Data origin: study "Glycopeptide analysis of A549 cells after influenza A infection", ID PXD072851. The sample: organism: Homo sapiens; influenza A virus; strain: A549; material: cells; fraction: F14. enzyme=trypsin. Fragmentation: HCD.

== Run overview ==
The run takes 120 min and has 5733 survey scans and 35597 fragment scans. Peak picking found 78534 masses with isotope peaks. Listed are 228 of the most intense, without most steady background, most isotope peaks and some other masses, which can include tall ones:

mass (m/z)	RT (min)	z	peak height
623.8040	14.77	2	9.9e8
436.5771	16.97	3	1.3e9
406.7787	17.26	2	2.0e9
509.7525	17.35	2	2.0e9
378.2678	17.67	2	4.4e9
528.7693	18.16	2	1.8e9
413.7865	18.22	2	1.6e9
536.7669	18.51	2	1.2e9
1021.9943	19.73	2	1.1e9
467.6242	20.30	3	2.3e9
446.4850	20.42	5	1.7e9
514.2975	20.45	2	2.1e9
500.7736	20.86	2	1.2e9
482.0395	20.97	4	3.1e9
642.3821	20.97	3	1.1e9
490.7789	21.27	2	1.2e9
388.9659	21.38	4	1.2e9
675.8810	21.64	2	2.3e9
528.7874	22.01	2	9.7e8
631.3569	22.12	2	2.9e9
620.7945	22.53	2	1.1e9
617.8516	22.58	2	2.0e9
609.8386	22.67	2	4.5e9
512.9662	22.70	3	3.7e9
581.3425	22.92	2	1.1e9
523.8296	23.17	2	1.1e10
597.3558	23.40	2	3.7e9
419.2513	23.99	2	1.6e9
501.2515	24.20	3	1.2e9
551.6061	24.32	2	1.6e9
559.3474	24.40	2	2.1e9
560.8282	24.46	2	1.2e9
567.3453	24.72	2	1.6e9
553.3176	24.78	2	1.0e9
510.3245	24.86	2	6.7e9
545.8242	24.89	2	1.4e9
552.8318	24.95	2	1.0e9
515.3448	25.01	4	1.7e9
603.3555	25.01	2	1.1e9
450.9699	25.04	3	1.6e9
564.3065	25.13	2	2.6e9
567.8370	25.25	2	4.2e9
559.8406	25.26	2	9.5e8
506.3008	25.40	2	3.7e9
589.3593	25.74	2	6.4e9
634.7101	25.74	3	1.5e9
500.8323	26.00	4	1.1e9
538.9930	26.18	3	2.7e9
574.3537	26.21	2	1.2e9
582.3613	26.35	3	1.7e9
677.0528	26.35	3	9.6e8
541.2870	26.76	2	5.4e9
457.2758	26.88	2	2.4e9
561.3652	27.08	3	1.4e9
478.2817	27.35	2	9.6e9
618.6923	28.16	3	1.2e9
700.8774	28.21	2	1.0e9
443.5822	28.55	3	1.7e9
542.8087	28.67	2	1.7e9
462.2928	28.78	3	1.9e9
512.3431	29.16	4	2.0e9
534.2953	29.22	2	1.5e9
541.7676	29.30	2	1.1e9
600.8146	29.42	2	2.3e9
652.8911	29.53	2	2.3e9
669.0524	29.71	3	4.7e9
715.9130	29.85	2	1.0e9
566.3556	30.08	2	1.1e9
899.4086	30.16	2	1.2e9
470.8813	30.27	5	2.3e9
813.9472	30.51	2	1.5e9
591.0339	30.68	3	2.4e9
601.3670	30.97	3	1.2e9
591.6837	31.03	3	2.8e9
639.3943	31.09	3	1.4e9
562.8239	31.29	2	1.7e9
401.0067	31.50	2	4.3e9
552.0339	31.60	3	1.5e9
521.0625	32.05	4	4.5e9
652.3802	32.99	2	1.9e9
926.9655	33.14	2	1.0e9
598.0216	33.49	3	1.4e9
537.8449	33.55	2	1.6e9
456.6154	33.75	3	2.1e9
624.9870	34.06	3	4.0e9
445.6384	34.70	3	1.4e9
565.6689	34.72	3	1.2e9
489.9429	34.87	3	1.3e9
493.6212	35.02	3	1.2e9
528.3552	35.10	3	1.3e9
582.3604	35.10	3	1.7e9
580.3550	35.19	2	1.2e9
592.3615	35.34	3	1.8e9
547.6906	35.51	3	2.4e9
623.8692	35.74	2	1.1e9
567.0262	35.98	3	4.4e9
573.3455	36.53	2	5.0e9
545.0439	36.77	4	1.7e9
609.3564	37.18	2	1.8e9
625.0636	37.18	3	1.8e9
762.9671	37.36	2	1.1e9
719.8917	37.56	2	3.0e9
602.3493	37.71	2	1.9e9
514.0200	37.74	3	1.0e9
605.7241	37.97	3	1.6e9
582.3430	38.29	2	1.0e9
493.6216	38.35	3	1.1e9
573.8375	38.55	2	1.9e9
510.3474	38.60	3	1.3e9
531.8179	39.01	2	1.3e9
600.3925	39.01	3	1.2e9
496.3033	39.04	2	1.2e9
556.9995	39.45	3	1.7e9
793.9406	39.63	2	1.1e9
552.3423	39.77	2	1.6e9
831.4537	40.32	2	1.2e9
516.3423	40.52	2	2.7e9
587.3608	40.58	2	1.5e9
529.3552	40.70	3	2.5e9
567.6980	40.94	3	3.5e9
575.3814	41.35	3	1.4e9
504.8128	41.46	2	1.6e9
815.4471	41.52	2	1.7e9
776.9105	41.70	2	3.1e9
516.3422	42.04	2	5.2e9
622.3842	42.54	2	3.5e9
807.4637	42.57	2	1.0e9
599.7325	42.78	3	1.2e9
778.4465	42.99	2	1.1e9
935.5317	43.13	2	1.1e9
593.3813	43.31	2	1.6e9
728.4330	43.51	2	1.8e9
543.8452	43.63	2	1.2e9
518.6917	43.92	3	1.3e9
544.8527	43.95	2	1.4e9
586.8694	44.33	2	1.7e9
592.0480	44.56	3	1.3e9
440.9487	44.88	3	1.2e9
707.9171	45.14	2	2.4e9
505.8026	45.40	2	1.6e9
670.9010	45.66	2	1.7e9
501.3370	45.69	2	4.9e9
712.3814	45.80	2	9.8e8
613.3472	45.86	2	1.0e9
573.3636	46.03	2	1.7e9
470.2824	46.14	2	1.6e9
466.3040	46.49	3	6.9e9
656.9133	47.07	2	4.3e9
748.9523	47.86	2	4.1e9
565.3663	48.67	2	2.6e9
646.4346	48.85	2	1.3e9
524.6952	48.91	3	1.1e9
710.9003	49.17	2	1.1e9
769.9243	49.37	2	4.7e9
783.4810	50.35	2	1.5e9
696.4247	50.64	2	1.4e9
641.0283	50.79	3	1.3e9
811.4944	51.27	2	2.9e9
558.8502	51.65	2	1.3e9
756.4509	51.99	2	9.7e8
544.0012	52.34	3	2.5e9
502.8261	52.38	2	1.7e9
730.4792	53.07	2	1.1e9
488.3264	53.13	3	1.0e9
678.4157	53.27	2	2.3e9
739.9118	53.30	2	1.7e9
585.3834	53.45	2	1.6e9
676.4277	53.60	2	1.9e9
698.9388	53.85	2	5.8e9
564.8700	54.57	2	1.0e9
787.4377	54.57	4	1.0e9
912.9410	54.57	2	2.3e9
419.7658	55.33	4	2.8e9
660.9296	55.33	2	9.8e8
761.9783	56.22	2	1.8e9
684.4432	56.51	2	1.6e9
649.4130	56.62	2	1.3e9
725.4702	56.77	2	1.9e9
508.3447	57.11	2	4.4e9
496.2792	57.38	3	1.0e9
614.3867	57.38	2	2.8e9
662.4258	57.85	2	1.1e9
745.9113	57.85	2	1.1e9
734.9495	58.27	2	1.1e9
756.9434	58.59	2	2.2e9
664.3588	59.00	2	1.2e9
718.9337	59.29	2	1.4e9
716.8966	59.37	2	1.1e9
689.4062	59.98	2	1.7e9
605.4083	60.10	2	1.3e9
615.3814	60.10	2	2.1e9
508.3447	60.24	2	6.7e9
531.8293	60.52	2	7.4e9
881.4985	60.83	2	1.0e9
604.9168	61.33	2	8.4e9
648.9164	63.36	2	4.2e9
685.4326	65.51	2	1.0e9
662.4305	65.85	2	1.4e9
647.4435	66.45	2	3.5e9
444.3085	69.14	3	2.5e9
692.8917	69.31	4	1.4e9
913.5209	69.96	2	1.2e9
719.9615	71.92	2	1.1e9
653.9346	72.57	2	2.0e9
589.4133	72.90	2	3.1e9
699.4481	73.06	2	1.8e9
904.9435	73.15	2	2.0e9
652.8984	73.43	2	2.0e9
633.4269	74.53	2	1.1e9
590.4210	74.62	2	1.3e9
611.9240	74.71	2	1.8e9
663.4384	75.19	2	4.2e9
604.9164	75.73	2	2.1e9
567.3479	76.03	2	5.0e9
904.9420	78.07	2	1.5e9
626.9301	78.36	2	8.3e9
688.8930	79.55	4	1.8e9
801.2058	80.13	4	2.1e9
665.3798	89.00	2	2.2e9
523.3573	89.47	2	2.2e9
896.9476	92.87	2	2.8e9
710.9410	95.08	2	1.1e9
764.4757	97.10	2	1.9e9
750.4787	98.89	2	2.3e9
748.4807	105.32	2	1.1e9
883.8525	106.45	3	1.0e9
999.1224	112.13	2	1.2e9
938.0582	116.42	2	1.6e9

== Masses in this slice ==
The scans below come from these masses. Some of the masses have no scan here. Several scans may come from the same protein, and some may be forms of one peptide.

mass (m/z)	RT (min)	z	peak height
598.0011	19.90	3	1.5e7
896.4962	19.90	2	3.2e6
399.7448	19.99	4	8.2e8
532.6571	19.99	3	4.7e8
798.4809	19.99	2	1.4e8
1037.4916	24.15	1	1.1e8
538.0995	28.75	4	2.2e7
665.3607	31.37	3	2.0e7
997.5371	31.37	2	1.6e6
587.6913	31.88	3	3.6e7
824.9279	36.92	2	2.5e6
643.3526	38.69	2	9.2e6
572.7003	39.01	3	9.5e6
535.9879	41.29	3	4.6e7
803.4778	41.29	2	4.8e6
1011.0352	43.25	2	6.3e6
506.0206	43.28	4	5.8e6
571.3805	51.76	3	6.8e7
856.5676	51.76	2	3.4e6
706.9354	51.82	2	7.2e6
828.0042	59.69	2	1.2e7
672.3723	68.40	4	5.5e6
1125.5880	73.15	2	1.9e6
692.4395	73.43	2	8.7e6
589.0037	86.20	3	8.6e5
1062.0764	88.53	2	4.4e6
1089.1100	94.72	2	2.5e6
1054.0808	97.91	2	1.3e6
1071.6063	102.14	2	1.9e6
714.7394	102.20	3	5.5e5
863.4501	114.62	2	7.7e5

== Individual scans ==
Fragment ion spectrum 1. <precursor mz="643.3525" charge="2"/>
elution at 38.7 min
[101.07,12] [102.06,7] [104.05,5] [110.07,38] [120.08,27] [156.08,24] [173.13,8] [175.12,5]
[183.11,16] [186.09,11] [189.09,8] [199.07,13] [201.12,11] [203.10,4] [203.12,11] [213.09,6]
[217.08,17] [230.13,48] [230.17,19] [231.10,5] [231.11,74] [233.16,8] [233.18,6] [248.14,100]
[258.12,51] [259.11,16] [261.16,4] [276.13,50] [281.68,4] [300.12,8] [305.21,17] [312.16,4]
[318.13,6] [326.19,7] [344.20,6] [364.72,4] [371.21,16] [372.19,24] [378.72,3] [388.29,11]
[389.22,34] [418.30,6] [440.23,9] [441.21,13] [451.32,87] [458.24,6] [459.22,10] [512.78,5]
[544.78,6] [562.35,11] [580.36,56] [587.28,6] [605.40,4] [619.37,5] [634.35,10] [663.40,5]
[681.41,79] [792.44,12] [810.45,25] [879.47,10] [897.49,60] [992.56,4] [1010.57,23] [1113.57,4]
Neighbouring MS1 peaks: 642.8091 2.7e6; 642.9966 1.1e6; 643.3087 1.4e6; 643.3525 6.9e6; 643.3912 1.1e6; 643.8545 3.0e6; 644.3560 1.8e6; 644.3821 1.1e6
Top hit: QFLSETEK[TMTpro], 0.99
What each peak is: 451.32 y1; 580.36 y2; 681.41 y3; 810.45 y4; 897.49 y5; 1010.57 y6; 276.13 b2; 389.22 b3; 562.35 y2-H2O; 663.40 y3-H2O; 792.44 y4-H2O; 879.47 y5-H2O; 992.56 y6-H2O; 258.12 b2-H2O; 259.11 b2-NH3; 371.21 b3-H2O; 372.19 b3-NH3; 458.24 b4-H2O; 459.22 b4-NH3; 587.28 b5-H2O; 101.07 a1; 248.14 a2; 634.35 precursor-H2O 2+; 173.13 int. LS-CO; 183.11 int. LS-H2O; 189.09 int. SE-CO; 199.07 int. SE-H2O; 201.12 int. LS; 203.10 int. ET-CO; 213.09 int. ET-H2O; 217.08 int. SE; 231.10 int. ET; 233.16 int. FL-CO; 261.16 int. FL; 300.12 int. SET-H2O; 318.13 int. SET; 102.06 immonium E; 120.08 immonium F; 305.21 intact tag

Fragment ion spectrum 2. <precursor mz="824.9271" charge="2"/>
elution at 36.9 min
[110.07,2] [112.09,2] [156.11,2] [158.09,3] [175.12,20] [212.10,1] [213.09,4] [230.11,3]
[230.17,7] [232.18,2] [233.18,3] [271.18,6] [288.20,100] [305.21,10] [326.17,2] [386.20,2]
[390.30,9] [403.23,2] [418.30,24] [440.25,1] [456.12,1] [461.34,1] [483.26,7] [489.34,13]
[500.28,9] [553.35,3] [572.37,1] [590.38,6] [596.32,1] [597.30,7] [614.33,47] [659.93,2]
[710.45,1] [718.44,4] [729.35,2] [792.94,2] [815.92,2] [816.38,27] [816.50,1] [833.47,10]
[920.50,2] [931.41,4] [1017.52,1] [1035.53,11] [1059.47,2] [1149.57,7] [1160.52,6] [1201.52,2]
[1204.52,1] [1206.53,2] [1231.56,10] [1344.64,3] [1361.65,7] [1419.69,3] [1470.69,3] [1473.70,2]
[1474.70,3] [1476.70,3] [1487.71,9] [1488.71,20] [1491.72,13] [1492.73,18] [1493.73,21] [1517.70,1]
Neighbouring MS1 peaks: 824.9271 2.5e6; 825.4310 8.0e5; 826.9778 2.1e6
Top hit: [TMTpro]-LATQDSDNPDLR, 0.99
What each peak is: 175.12 y1; 288.20 y2; 403.23 y3; 500.28 y4; 614.33 y5; 729.35 y6; 816.38 y7; 931.41 y8; 1059.47 y9; 1160.52 y10; 1231.56 y11; 418.30 b1; 489.34 b2; 590.38 b3; 718.44 b4; 833.47 b5; 920.50 b6; 1035.53 b7; 1149.57 b8; 1361.65 b10; 158.09 y1-NH3; 271.18 y2-NH3; 386.20 y3-NH3; 483.26 y4-NH3; 596.32 y5-H2O; 597.30 y5-NH3; 572.37 b3-H2O; 1017.52 b7-H2O; 390.30 a1; 461.34 a2; 815.92 precursor-H2O 2+; 212.10 int. NP; 213.09 int. PD; 230.11 int. TQ; 326.17 int. PDL; 112.09 immonium R-NH3; 305.21 intact tag

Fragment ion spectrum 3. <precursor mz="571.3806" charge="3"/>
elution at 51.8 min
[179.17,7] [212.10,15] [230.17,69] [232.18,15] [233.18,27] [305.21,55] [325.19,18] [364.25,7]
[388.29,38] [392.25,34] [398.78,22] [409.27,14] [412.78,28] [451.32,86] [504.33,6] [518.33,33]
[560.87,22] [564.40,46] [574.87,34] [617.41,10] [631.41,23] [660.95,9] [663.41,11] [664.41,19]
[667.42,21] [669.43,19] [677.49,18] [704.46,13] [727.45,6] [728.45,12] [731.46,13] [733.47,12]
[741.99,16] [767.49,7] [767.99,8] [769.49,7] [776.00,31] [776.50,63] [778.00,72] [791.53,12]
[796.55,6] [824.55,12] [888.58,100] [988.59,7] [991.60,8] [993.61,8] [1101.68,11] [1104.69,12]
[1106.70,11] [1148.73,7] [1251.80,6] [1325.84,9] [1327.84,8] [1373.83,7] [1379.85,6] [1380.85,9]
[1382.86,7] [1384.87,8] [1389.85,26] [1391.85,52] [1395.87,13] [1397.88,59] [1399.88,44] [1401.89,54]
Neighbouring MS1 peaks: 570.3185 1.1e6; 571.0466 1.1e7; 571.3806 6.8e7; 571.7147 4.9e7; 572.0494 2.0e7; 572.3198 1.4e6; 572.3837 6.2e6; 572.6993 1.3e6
Top hit: [TMTpro]-SK[TMTpro]PNLLK[TMTpro], 0.99
What each peak is: 451.32 y1; 564.40 y2; 677.49 y3; 791.53 y4; 888.58 y5; 660.95 y6 2+; 392.25 b1; 824.55 b2; 412.78 b2 2+; 518.33 b4 2+; 1148.73 b5; 574.87 b5 2+; 631.41 b6 2+; 364.25 a1; 796.55 a2; 325.19 int. PNL; 305.21 intact tag

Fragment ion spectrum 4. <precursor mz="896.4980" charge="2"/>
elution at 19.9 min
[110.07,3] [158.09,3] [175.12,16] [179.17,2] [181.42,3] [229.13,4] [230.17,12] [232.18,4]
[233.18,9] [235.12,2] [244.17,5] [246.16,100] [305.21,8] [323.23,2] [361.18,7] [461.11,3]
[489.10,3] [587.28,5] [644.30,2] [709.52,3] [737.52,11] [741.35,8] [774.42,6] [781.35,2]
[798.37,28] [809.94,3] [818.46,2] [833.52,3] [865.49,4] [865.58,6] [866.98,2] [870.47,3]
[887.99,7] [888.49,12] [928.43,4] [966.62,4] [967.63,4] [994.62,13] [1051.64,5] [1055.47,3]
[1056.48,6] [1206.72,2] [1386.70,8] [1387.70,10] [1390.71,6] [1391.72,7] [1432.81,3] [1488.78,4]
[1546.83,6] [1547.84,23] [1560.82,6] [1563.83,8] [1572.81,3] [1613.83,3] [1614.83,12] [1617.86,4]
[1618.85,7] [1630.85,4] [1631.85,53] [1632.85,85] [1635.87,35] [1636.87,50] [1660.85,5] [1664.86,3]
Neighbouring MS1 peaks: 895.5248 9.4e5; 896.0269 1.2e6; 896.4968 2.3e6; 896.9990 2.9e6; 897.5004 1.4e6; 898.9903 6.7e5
Top hit: [TMTpro]-K[TMTpro]QEGPGPEDAR, 0.99
What each peak is: 175.12 y1; 246.16 y2; 361.18 y3; 587.28 y5; 644.30 y6; 741.35 y7; 798.37 y8; 1055.47 y10; 737.52 b1; 865.58 b2; 994.62 b3; 1051.64 b4; 1546.83 b9; 158.09 y1-NH3; 229.13 y2-NH3; 781.35 y8-NH3; 709.52 a1; 966.62 a3; 305.21 intact tag; 967.63 a3 isotope

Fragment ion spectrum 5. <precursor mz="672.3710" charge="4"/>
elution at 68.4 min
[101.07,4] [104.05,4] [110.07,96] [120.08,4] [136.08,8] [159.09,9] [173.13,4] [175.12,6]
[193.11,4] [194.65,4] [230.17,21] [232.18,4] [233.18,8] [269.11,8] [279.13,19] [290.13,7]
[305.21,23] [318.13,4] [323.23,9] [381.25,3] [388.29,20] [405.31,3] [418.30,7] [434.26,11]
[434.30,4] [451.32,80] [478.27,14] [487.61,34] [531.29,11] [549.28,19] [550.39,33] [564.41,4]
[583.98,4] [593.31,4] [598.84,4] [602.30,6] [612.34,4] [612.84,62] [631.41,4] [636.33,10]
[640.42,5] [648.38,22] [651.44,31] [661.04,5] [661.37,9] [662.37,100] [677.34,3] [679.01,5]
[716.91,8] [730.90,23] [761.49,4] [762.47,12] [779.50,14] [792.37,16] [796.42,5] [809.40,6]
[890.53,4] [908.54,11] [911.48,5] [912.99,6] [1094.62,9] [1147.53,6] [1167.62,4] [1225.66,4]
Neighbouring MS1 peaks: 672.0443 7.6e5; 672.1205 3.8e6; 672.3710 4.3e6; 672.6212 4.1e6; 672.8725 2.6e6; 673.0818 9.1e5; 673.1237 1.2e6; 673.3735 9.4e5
Top hit: [TMTpro]-EDQDK[TMTpro]VHMWEQTVK[TMTpro] via the M+1 peak, 0.99
What each peak is: 451.32 y1; 550.39 y2; 651.44 y3; 779.50 y4; 908.54 y5; 1094.62 y6; 1225.66 y7; 434.26 b1; 549.28 b2; 677.34 b3; 792.37 b4; 612.84 b5 2+; 662.37 b6 2+; 730.90 b7 2+; 487.61 b7 3+; 796.42 b8 2+; 531.29 b8 3+; 593.31 b9 3+; 636.33 b10 3+; 679.01 b11 3+; 434.30 y1-NH3; 761.49 y4-H2O; 762.47 y4-NH3; 381.25 y4-H2O 2+; 890.53 y5-H2O; 269.11 int. HM; 290.13 int. MW-CO; 318.13 int. MW; 101.07 immonium Q; 104.05 immonium M; 110.07 immonium H; 159.09 immonium W; 305.21 intact tag

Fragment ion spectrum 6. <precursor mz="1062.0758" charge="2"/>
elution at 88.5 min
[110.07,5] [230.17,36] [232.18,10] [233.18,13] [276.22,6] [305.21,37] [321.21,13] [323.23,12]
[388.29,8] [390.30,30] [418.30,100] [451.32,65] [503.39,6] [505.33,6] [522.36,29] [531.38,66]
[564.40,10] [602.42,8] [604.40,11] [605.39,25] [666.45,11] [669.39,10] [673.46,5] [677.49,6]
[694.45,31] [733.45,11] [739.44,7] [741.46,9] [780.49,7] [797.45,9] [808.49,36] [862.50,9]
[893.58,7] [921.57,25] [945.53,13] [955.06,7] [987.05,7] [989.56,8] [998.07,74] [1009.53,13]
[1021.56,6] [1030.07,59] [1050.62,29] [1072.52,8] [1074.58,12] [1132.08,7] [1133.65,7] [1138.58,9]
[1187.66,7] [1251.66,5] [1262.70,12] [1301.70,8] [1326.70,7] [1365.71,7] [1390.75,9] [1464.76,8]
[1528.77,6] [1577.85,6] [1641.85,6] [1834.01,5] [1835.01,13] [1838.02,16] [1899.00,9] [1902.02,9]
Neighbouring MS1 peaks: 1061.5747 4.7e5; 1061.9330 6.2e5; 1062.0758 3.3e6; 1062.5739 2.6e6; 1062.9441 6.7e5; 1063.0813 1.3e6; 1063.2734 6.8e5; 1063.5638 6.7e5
Top hit: [TMTpro]-LLYNLEM[Oxidation]EQM[Oxidation]AK[TMTpro], 0.99
What each peak is: 451.32 y1; 522.36 y2; 669.39 y3; 797.45 y4; 418.30 b1; 531.38 b2; 694.45 b3; 808.49 b4; 921.57 b5; 1050.62 b6; 1326.70 b8; 505.33 y2-NH3; 605.39 y3-CH4SO; 733.45 y4-CH4SO; 862.50 y5-CH4SO; 1009.53 y6-CH4SO; 1138.58 y7-CH4SO; 1251.66 y8-CH4SO; 1365.71 y9-CH4SO; 1528.77 y10-CH4SO; 1641.85 y11-CH4SO; 1133.65 b7-CH4SO; 1262.70 b8-CH4SO; 1390.75 b9-CH4SO; 390.30 a1; 503.39 a2; 666.45 a3; 780.49 a4; 893.58 a5; 1030.07 precursor-CH4SO 2+; 305.21 intact tag

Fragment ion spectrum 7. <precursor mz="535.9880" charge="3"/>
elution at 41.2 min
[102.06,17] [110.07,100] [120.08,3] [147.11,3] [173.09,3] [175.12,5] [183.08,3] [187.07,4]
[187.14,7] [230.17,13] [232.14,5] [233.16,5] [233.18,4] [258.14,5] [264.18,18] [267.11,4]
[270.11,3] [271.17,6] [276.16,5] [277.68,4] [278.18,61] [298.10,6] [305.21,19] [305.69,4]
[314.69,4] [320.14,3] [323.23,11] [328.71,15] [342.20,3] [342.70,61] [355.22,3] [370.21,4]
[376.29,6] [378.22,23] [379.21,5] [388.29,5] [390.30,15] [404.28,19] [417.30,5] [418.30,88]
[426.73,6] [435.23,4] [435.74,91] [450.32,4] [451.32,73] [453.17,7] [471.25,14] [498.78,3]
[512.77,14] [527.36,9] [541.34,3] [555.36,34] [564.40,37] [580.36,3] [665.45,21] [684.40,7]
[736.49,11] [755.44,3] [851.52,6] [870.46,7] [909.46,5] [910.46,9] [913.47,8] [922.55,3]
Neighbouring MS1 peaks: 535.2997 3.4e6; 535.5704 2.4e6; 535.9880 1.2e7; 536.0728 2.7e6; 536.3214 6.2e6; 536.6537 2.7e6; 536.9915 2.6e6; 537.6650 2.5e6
Top hit: [TMTpro]-LHEADATLK[TMTpro], 0.99
What each peak is: 451.32 y1; 564.40 y2; 665.45 y3; 736.49 y4; 851.52 y5; 922.55 y6; 418.30 b1; 555.36 b2; 278.18 b2 2+; 684.40 b3; 342.70 b3 2+; 755.44 b4; 378.22 b4 2+; 870.46 b5; 435.74 b5 2+; 471.25 b6 2+; 426.73 b5-H2O 2+; 512.77 b7-H2O 2+; 390.30 a1; 527.36 a2; 173.09 int. AT; 187.07 int. AD; 267.11 int. HE; 453.17 int. HEAD; 102.06 immonium E; 110.07 immonium H; 305.21 intact tag

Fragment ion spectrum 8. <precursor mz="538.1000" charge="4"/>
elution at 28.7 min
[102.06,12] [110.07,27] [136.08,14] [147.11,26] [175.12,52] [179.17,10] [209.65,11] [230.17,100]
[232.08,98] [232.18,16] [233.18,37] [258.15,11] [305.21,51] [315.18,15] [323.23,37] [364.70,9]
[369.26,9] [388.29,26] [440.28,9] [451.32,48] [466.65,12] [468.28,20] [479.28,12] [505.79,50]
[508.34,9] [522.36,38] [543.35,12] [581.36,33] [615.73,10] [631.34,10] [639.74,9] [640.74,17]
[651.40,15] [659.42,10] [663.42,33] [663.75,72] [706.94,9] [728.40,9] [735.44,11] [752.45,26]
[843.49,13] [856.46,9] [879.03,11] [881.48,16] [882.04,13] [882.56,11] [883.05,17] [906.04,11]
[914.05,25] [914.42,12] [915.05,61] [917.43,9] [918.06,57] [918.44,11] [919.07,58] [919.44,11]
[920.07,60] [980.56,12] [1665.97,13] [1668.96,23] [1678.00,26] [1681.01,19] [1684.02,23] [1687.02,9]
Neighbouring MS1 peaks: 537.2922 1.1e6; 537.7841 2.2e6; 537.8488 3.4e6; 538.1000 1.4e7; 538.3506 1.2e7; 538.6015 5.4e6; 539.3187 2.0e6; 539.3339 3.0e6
Top hit: [TMTpro]-K[TMTpro]K[TMTpro]VETEAK[TMTpro], 0.90
What each peak is: 451.32 y1; 522.36 y2; 651.40 y3; 752.45 y4; 881.48 y5; 980.56 y6; 706.94 y7 2+; 369.26 b1 2+; 466.65 b4 3+; 543.35 b6 3+; 102.06 immonium E; 305.21 intact tag

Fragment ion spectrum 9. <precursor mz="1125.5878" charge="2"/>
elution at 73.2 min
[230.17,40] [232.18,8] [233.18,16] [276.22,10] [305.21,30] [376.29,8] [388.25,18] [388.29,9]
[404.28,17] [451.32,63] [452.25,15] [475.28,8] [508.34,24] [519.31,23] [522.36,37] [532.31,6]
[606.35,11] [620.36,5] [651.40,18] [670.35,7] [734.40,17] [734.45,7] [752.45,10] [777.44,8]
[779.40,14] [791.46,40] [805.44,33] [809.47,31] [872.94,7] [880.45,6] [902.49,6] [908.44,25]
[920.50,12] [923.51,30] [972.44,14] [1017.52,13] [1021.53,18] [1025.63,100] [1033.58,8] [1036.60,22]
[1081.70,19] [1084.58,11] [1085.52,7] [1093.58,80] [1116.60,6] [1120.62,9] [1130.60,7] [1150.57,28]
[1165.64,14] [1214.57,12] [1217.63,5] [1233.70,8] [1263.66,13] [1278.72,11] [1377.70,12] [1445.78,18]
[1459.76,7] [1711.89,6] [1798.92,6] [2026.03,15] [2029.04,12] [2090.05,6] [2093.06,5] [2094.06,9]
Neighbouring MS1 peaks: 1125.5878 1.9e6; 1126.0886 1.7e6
Top hit: [TMTpro]-M[Oxidation]SGGW[Trp->Kynurenin]ELELNGTEAK[TMTpro], 0.85; or anything else, 0.15
What each peak is: 451.32 y1; 522.36 y2; 651.40 y3; 752.45 y4; 809.47 y5; 923.51 y6; 1036.60 y7; 1165.64 y8; 1278.72 y9; 1711.89 y13; 1798.92 y14; 452.25 b1; 972.44 b6; 1085.52 b7; 1214.57 b8; 791.46 y5-H2O; 475.28 b2-CH4SO; 532.31 b3-CH4SO; 779.40 b5-CH4SO; 908.44 b6-CH4SO; 1021.53 b7-CH4SO; 1150.57 b8-CH4SO; 1263.66 b9-CH4SO; 1377.70 b10-CH4SO; 1093.58 precursor-CH4SO 2+; 305.21 intact tag

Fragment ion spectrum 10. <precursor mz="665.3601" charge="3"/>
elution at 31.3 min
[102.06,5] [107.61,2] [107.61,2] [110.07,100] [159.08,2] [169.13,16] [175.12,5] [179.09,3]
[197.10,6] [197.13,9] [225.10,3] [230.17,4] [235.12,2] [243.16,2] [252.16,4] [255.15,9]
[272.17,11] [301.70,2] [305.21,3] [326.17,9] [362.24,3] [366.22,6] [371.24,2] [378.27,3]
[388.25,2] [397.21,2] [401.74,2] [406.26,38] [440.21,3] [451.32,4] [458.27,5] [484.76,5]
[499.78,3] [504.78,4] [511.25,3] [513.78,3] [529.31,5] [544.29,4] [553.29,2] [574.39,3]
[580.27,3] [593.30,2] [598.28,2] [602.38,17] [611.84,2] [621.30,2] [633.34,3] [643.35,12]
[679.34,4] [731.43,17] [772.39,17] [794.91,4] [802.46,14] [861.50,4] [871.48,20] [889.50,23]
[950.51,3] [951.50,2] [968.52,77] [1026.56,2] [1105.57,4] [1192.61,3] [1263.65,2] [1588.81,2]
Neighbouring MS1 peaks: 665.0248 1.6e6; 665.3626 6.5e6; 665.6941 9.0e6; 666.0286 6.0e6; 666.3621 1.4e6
Top hit: [TMTpro]-TPVEASHPVENASVPR, 0.99
What each peak is: 175.12 y1; 272.17 y2; 371.24 y3; 458.27 y4; 529.31 y5; 643.35 y6; 772.39 y7; 968.52 y9; 484.76 y9 2+; 1105.57 y10; 553.29 y10 2+; 1192.61 y11; 1263.65 y12; 1588.81 y15; 794.91 y15 2+; 406.26 b1; 602.38 b3; 731.43 b4; 802.46 b5; 889.50 b6; 1026.56 b7; 513.78 b7 2+; 611.84 b9 2+; 255.15 y2-NH3; 950.51 y9-H2O; 951.50 y9-NH3; 544.29 y10-H2O 2+; 504.78 b7-H2O 2+; 378.27 a1; 574.39 a3; 861.50 a6; 159.08 int. AS; 169.13 int. PV-CO; 197.10 int. SH-CO; 197.13 int. PV; 225.10 int. SH; 235.12 int. HP; 326.17 int. PVE; 397.21 int. PVEA; 440.21 int. PVEN; 511.25 int. PVENA; 598.28 int. PVENAS; 621.30 int. PVEASH; 102.06 immonium E; 110.07 immonium H; 305.21 intact tag

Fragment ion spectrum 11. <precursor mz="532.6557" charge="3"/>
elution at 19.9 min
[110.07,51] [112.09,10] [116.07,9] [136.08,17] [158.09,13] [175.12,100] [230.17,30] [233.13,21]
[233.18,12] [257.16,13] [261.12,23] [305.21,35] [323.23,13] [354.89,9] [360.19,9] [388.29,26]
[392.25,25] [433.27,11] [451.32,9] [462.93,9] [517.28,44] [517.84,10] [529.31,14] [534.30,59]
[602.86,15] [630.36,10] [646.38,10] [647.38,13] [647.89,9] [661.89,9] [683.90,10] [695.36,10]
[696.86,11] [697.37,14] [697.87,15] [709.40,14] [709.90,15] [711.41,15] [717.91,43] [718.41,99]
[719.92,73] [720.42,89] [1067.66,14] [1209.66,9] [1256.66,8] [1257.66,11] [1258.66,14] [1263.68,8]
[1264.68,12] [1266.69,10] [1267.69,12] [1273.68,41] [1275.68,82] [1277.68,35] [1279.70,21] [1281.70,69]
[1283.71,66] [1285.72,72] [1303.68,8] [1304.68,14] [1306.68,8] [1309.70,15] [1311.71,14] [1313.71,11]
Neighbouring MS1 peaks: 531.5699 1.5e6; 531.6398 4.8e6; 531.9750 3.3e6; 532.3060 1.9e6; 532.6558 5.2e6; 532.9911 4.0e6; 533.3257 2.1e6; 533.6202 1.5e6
Top hit: [TMTpro]-SHTK[TMTpro]PYVR, 0.99
What each peak is: 175.12 y1; 534.30 y4; 1067.66 y6; 602.86 y7 2+; 392.25 b1; 529.31 b2; 630.36 b3; 661.89 b6 2+; 158.09 y1-NH3; 257.16 y2-NH3; 517.28 y4-NH3; 360.19 int. PYV; 110.07 immonium H; 112.09 immonium R-NH3; 136.08 immonium Y; 305.21 intact tag

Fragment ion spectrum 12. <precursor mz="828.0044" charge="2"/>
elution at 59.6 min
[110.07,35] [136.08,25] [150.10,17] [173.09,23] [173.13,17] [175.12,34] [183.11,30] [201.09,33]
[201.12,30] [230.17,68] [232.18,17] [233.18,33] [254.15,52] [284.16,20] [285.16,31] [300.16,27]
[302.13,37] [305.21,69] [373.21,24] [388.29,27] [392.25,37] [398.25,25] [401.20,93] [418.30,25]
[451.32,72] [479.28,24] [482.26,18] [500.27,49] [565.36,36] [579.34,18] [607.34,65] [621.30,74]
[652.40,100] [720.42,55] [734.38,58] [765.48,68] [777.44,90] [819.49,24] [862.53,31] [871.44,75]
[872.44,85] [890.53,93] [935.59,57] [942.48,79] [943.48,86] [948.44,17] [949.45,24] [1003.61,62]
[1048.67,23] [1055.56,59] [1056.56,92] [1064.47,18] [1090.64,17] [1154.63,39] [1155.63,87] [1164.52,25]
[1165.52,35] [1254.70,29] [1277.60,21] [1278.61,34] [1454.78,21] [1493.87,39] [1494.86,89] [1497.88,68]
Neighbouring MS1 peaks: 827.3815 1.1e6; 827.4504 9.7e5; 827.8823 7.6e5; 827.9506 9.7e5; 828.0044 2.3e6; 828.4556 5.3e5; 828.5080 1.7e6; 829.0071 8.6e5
Top hit: [TMTpro]-SSQLGIISNK[TMTpro], 0.99
What each peak is: 451.32 y1; 565.36 y2; 652.40 y3; 765.48 y4; 935.59 y6; 1048.67 y7; 392.25 b1; 479.28 b2; 607.34 b3; 720.42 b4; 777.44 b5; 890.53 b6; 1003.61 b7; 1090.64 b8; 579.34 a3; 862.53 a6; 819.49 precursor-NH3 2+; 305.21 intact tag

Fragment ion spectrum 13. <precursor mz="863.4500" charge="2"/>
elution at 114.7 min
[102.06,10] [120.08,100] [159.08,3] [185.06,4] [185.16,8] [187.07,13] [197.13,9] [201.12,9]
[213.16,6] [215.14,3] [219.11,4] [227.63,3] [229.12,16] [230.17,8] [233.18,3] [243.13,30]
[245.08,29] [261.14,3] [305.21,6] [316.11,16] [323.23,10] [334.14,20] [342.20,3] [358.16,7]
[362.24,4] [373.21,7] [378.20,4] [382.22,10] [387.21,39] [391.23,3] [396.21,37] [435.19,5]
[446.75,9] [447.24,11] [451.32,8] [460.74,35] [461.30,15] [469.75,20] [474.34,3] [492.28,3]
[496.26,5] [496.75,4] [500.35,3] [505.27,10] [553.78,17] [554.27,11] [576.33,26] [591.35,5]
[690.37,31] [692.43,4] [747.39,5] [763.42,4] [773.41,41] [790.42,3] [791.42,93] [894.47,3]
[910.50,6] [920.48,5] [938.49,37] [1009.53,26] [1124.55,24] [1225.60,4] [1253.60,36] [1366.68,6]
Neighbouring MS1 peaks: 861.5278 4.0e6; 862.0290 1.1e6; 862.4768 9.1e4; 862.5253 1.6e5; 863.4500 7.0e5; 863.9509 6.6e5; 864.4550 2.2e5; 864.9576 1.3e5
Top hit: [TMTpro]-GVDNTFADELVEL, 0.99
What each peak is: 261.14 y2; 362.24 b1; 461.30 b2; 576.33 b3; 690.37 b4; 791.42 b5; 938.49 b6; 1009.53 b7; 1124.55 b8; 1253.60 b9; 1366.68 b10; 243.13 y2-H2O; 342.20 y3-H2O; 773.41 b5-H2O; 920.48 b6-H2O; 763.42 a5; 910.50 a6; 1225.60 a9; 159.08 int. AD-CO; 185.16 int. LV-CO; 187.07 int. AD; 201.12 int. VE-CO; 213.16 int. LV; 219.11 int. FA; 229.12 int. VE; 245.08 int. DE; 316.11 int. ADE; 334.14 int. FAD; 358.16 int. DEL; 435.19 int. TFAD; 102.06 immonium E; 120.08 immonium F; 305.21 intact tag

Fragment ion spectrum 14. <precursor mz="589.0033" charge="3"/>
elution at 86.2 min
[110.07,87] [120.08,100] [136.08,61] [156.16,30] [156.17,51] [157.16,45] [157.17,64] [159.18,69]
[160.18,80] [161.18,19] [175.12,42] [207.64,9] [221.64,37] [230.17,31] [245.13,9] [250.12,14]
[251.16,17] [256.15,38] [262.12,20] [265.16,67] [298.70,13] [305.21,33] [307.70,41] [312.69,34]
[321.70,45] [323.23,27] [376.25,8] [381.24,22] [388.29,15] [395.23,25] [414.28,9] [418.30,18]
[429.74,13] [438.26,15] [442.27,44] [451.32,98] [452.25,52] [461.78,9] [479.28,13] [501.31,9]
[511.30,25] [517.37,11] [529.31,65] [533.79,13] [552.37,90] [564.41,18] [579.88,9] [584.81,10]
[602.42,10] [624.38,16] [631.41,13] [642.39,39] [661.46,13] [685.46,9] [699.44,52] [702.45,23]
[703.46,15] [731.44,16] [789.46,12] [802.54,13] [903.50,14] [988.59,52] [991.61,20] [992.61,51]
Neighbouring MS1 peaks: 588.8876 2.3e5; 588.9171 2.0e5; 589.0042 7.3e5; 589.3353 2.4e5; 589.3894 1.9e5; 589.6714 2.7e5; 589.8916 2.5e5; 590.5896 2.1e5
Top hit: [TMTpro]-HSLFNYFTK[TMTpro], 0.99
What each peak is: 451.32 y1; 552.37 y2; 699.44 y3; 442.27 b1; 221.64 b1 2+; 529.31 b2; 265.16 b2 2+; 642.39 b3; 321.70 b3 2+; 789.46 b4; 395.23 b4 2+; 903.50 b5; 452.25 b5 2+; 533.79 b6 2+; 511.30 b2-H2O; 256.15 b2-H2O 2+; 624.38 b3-H2O; 312.69 b3-H2O 2+; 414.28 a1; 501.31 a2; 262.12 int. FN; 110.07 immonium H; 120.08 immonium F; 136.08 immonium Y; 305.21 intact tag

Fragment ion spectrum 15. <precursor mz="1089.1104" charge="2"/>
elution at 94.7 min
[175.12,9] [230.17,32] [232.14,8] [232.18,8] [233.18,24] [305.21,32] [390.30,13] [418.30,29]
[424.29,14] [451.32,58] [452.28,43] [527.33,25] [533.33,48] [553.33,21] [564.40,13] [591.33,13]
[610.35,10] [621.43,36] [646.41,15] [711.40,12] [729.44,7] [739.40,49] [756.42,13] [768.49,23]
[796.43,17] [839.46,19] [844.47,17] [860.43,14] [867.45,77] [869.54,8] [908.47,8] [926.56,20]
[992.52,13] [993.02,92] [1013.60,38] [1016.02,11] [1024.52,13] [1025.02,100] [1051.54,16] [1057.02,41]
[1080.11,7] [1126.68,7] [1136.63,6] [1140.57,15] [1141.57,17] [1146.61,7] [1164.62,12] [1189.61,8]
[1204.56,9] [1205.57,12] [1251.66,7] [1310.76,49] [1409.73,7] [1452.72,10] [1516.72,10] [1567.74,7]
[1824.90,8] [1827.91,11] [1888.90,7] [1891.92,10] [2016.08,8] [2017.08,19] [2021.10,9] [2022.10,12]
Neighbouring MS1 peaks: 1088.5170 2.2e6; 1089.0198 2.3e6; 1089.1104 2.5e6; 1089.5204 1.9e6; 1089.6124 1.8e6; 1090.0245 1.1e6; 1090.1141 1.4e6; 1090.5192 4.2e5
Top hit: [TMTpro]-FTGEQPSISGTFGLK[TMTpro], 0.99
What each peak is: 451.32 y1; 564.40 y2; 621.43 y3; 768.49 y4; 869.54 y5; 926.56 y6; 1013.60 y7; 1126.68 y8; 1310.76 y10; 452.28 b1; 553.33 b2; 610.35 b3; 739.40 b4; 867.45 b5; 1051.54 b7; 1164.62 b8; 1251.66 b9; 1409.73 b11; 711.40 y11-NH3 2+; 1146.61 b8-H2O; 424.29 a1; 839.46 a5; 1136.63 a8; 1080.11 precursor-H2O 2+; 305.21 intact tag

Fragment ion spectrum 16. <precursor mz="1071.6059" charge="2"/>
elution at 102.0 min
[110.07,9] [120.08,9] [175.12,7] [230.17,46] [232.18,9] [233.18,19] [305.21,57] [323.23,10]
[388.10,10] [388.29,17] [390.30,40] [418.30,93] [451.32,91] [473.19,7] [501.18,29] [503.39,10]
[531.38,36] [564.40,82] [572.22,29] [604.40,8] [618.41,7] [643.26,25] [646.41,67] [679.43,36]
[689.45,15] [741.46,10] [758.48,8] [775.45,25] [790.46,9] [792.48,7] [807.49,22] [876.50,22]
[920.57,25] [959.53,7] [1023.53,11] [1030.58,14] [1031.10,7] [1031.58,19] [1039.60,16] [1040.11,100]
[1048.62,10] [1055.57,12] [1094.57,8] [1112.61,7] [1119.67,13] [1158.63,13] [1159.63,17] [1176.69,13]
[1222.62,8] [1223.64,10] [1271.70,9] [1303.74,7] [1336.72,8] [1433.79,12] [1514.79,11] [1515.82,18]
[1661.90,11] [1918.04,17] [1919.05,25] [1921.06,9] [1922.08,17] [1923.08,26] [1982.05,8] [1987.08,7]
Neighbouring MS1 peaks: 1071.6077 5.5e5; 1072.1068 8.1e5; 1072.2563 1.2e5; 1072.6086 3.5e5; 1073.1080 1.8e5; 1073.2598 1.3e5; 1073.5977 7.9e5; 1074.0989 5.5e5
Top hit: [TMTpro]-IIDETM[Oxidation]AQLQDLK[TMTpro], 0.99
What each peak is: 451.32 y1; 564.40 y2; 679.43 y3; 807.49 y4; 920.57 y5; 1119.67 y7; 418.30 b1; 531.38 b2; 646.41 b3; 775.45 b4; 876.50 b5; 1023.53 b6; 1094.57 b7; 1222.62 b8; 790.46 y4-NH3; 959.53 b6-CH4SO; 1030.58 b7-CH4SO; 1158.63 b8-CH4SO; 390.30 a1; 503.39 a2; 618.41 a3; 1039.60 precursor-CH4SO 2+; 305.21 intact tag; 1159.63 b8-CH4SO isotope

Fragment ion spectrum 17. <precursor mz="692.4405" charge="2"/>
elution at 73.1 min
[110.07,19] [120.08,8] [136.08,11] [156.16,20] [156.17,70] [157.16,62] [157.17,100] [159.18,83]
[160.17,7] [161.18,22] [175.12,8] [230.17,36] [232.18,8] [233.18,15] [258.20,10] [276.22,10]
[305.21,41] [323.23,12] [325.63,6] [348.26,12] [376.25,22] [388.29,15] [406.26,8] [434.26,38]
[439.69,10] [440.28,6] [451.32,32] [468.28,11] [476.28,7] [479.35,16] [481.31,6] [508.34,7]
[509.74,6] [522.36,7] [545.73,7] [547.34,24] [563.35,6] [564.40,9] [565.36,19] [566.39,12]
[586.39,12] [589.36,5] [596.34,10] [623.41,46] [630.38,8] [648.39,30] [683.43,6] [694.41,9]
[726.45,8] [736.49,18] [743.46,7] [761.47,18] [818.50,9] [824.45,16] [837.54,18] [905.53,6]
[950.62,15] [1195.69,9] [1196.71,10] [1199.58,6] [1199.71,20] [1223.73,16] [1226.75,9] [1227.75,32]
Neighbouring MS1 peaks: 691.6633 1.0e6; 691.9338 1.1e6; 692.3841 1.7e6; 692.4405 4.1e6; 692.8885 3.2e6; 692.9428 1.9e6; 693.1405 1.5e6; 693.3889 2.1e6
Top hit: [TMTpro]-ELTIATK[TMTpro], 0.70; or anything else, 0.30
What each peak is: 451.32 y1; 623.41 y3; 736.49 y4; 837.54 y5; 950.62 y6; 434.26 b1; 547.34 b2; 648.39 b3; 761.47 b4; 630.38 b3-H2O; 743.46 b4-H2O; 406.26 a1; 683.43 precursor-H2O 2+; 305.21 intact tag

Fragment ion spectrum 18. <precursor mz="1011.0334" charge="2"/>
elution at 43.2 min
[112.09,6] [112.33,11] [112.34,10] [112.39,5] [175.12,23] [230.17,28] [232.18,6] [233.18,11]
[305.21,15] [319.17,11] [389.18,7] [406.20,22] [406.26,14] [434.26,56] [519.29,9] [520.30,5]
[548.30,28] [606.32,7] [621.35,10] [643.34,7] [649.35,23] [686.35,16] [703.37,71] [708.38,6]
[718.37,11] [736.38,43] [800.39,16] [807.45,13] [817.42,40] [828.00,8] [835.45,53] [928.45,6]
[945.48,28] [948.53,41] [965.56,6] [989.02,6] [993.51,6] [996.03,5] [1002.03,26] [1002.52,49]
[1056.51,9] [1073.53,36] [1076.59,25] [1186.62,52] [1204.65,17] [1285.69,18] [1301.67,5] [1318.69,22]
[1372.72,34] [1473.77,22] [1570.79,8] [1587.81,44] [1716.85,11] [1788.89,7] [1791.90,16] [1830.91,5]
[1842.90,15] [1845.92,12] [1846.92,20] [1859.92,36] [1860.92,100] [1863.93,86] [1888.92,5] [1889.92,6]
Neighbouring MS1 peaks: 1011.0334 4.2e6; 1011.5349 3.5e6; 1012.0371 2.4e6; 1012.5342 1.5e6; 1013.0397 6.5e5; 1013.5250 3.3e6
Top hit: [TMTpro]-ENTSVLQQNPSLSGSR, 0.99
What each peak is: 175.12 y1; 319.17 y3; 406.20 y4; 519.29 y5; 606.32 y6; 703.37 y7; 817.42 y8; 945.48 y9; 1073.53 y10; 1186.62 y11; 1285.69 y12; 643.34 y12 2+; 1372.72 y13; 1473.77 y14; 1587.81 y15; 434.26 b1; 548.30 b2; 649.35 b3; 736.38 b4; 835.45 b5; 948.53 b6; 1076.59 b7; 1204.65 b8; 1318.69 b9; 389.18 y4-NH3; 686.35 y7-NH3; 800.39 y8-NH3; 928.45 y9-NH3; 1056.51 y10-NH3; 1570.79 y15-NH3; 718.37 b4-H2O; 1301.67 b9-NH3; 406.26 a1; 520.30 a2; 621.35 a3; 708.38 a4; 807.45 a5; 1002.03 precursor-H2O 2+; 1002.52 precursor-NH3 2+; 112.09 immonium R-NH3; 305.21 intact tag

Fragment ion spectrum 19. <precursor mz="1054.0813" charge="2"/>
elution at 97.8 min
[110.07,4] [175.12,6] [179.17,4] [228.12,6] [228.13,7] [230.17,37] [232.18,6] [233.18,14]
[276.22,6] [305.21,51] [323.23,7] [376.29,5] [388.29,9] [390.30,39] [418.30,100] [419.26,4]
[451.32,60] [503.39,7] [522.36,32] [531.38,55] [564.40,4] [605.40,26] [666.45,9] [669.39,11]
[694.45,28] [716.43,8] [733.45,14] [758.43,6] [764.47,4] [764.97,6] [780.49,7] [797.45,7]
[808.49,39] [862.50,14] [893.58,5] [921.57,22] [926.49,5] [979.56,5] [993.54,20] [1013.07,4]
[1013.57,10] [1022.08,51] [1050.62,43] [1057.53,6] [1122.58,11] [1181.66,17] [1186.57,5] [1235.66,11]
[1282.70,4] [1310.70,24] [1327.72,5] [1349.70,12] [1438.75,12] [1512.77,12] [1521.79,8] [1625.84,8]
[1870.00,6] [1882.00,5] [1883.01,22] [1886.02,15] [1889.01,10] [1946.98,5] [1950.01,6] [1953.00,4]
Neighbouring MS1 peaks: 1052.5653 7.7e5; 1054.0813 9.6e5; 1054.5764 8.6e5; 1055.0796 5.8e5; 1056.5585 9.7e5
Against scan 6, the neutral mass is about 15.99 Da lighter. Shared peaks include that scan's b3, b4, b5, b6, y1, y2, y3 and y4. Moved by the same mass: scan 6's b8 to 1310.70.
Top hit: [TMTpro]-LLYNLEMEQM[Oxidation]AK[TMTpro], 0.99
What each peak is: 451.32 y1; 522.36 y2; 669.39 y3; 797.45 y4; 926.49 y5; 1057.53 y6; 1186.57 y7; 418.30 b1; 531.38 b2; 694.45 b3; 808.49 b4; 921.57 b5; 1050.62 b6; 1181.66 b7; 1310.70 b8; 1438.75 b9; 605.40 y3-CH4SO; 733.45 y4-CH4SO; 862.50 y5-CH4SO; 993.54 y6-CH4SO; 1122.58 y7-CH4SO; 1235.66 y8-CH4SO; 1512.77 y10-CH4SO; 1521.79 b10-CH4SO; 390.30 a1; 503.39 a2; 666.45 a3; 780.49 a4; 893.58 a5; 1282.70 a8; 1022.08 precursor-CH4SO 2+; 228.13 int. NL; 305.21 intact tag

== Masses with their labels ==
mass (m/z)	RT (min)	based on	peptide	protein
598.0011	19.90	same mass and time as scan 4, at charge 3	[TMTpro]-K[TMTpro]QEGPGPEDAR	ZNF512B
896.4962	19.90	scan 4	[TMTpro]-K[TMTpro]QEGPGPEDAR	ZNF512B
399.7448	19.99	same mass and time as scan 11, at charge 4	[TMTpro]-SHTK[TMTpro]PYVR	RPL18
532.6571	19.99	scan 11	[TMTpro]-SHTK[TMTpro]PYVR	RPL18
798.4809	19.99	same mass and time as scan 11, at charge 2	[TMTpro]-SHTK[TMTpro]PYVR	RPL18
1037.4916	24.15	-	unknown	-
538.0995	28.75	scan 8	[TMTpro]-K[TMTpro]K[TMTpro]VETEAK[TMTpro]	SMC1A
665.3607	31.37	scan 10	[TMTpro]-TPVEASHPVENASVPR	GOLGA5
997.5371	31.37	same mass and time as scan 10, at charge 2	[TMTpro]-TPVEASHPVENASVPR	GOLGA5
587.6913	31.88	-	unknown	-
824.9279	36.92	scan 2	[TMTpro]-LATQDSDNPDLR	AP2B1 (or a close relative)
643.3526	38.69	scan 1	QFLSETEK[TMTpro]	UCHL1
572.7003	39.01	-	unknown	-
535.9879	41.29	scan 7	[TMTpro]-LHEADATLK[TMTpro]	GOLGA5
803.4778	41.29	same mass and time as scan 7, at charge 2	[TMTpro]-LHEADATLK[TMTpro]	GOLGA5
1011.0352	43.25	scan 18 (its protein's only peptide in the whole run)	[TMTpro]-ENTSVLQQNPSLSGSR	TAF8 (rests on one peptide)
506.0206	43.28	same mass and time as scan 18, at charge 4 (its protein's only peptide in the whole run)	[TMTpro]-ENTSVLQQNPSLSGSR	TAF8 (rests on one peptide)
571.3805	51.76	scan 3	[TMTpro]-SK[TMTpro]PNLLK[TMTpro]	ARFGEF2 (or a close relative)
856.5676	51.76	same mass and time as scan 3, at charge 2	[TMTpro]-SK[TMTpro]PNLLK[TMTpro]	ARFGEF2 (or a close relative)
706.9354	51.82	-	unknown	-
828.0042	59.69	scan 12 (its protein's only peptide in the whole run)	[TMTpro]-SSQLGIISNK[TMTpro]	SMG7 (rests on one peptide)
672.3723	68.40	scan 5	[TMTpro]-EDQDK[TMTpro]VHMWEQTVK[TMTpro] via the M+1 peak	SMC1A
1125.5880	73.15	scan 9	[TMTpro]-M[Oxidation]SGGW[Trp->Kynurenin]ELELNGTEAK[TMTpro]	C1QBP
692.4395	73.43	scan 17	[TMTpro]-ELTIATK[TMTpro] (uncertain)	ARFGEF2, if the peptide is right
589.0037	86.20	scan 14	[TMTpro]-HSLFNYFTK[TMTpro]	SF3A1
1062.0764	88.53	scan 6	[TMTpro]-LLYNLEM[Oxidation]EQM[Oxidation]AK[TMTpro]	ARFGEF2 (or a close relative)
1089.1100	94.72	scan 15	[TMTpro]-FTGEQPSISGTFGLK[TMTpro]	ZNF512B
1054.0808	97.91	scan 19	[TMTpro]-LLYNLEMEQM[Oxidation]AK[TMTpro]	ARFGEF2 (or a close relative)
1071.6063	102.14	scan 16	[TMTpro]-IIDETM[Oxidation]AQLQDLK[TMTpro]	SMC1A
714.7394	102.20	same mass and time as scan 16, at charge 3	[TMTpro]-IIDETM[Oxidation]AQLQDLK[TMTpro]	SMC1A
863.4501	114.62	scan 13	[TMTpro]-GVDNTFADELVEL	C1QBP

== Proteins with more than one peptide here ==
- Scans 3, 6 and 19: 2 peptides of Brefeldin A-inhibited guanine nucleotide-exchange protein 2 (ARFGEF2, Q9Y6D5). These scans cover residues 854-865 and 1647-1653 of its 1785 residues. Each could also come from a close relative. Scan 17 may belong here too.
- Scans 4 and 15: 2 peptides of Zinc finger protein 512B (ZNF512B, Q96KM6). These scans cover residues 430-444 and 460-470 of its 892 residues.
- Scans 5, 8 and 16: 3 peptides of Structural maintenance of chromosomes protein 1A (SMC1A, Q14683). These scans cover residues 413-420, 830-843 and 862-874 of its 1233 residues.
- Scans 7 and 10: 2 peptides of Golgin subfamily A member 5 (GOLGA5, Q8TBA6). These scans cover residues 90-105 and 354-362 of its 731 residues.
- Scans 9 and 13: 2 peptides of Complement component 1 Q subcomponent-binding protein, mitochondrial (C1QBP, Q07021). These scans cover residues 105-119 and 247-259 of its 282 residues.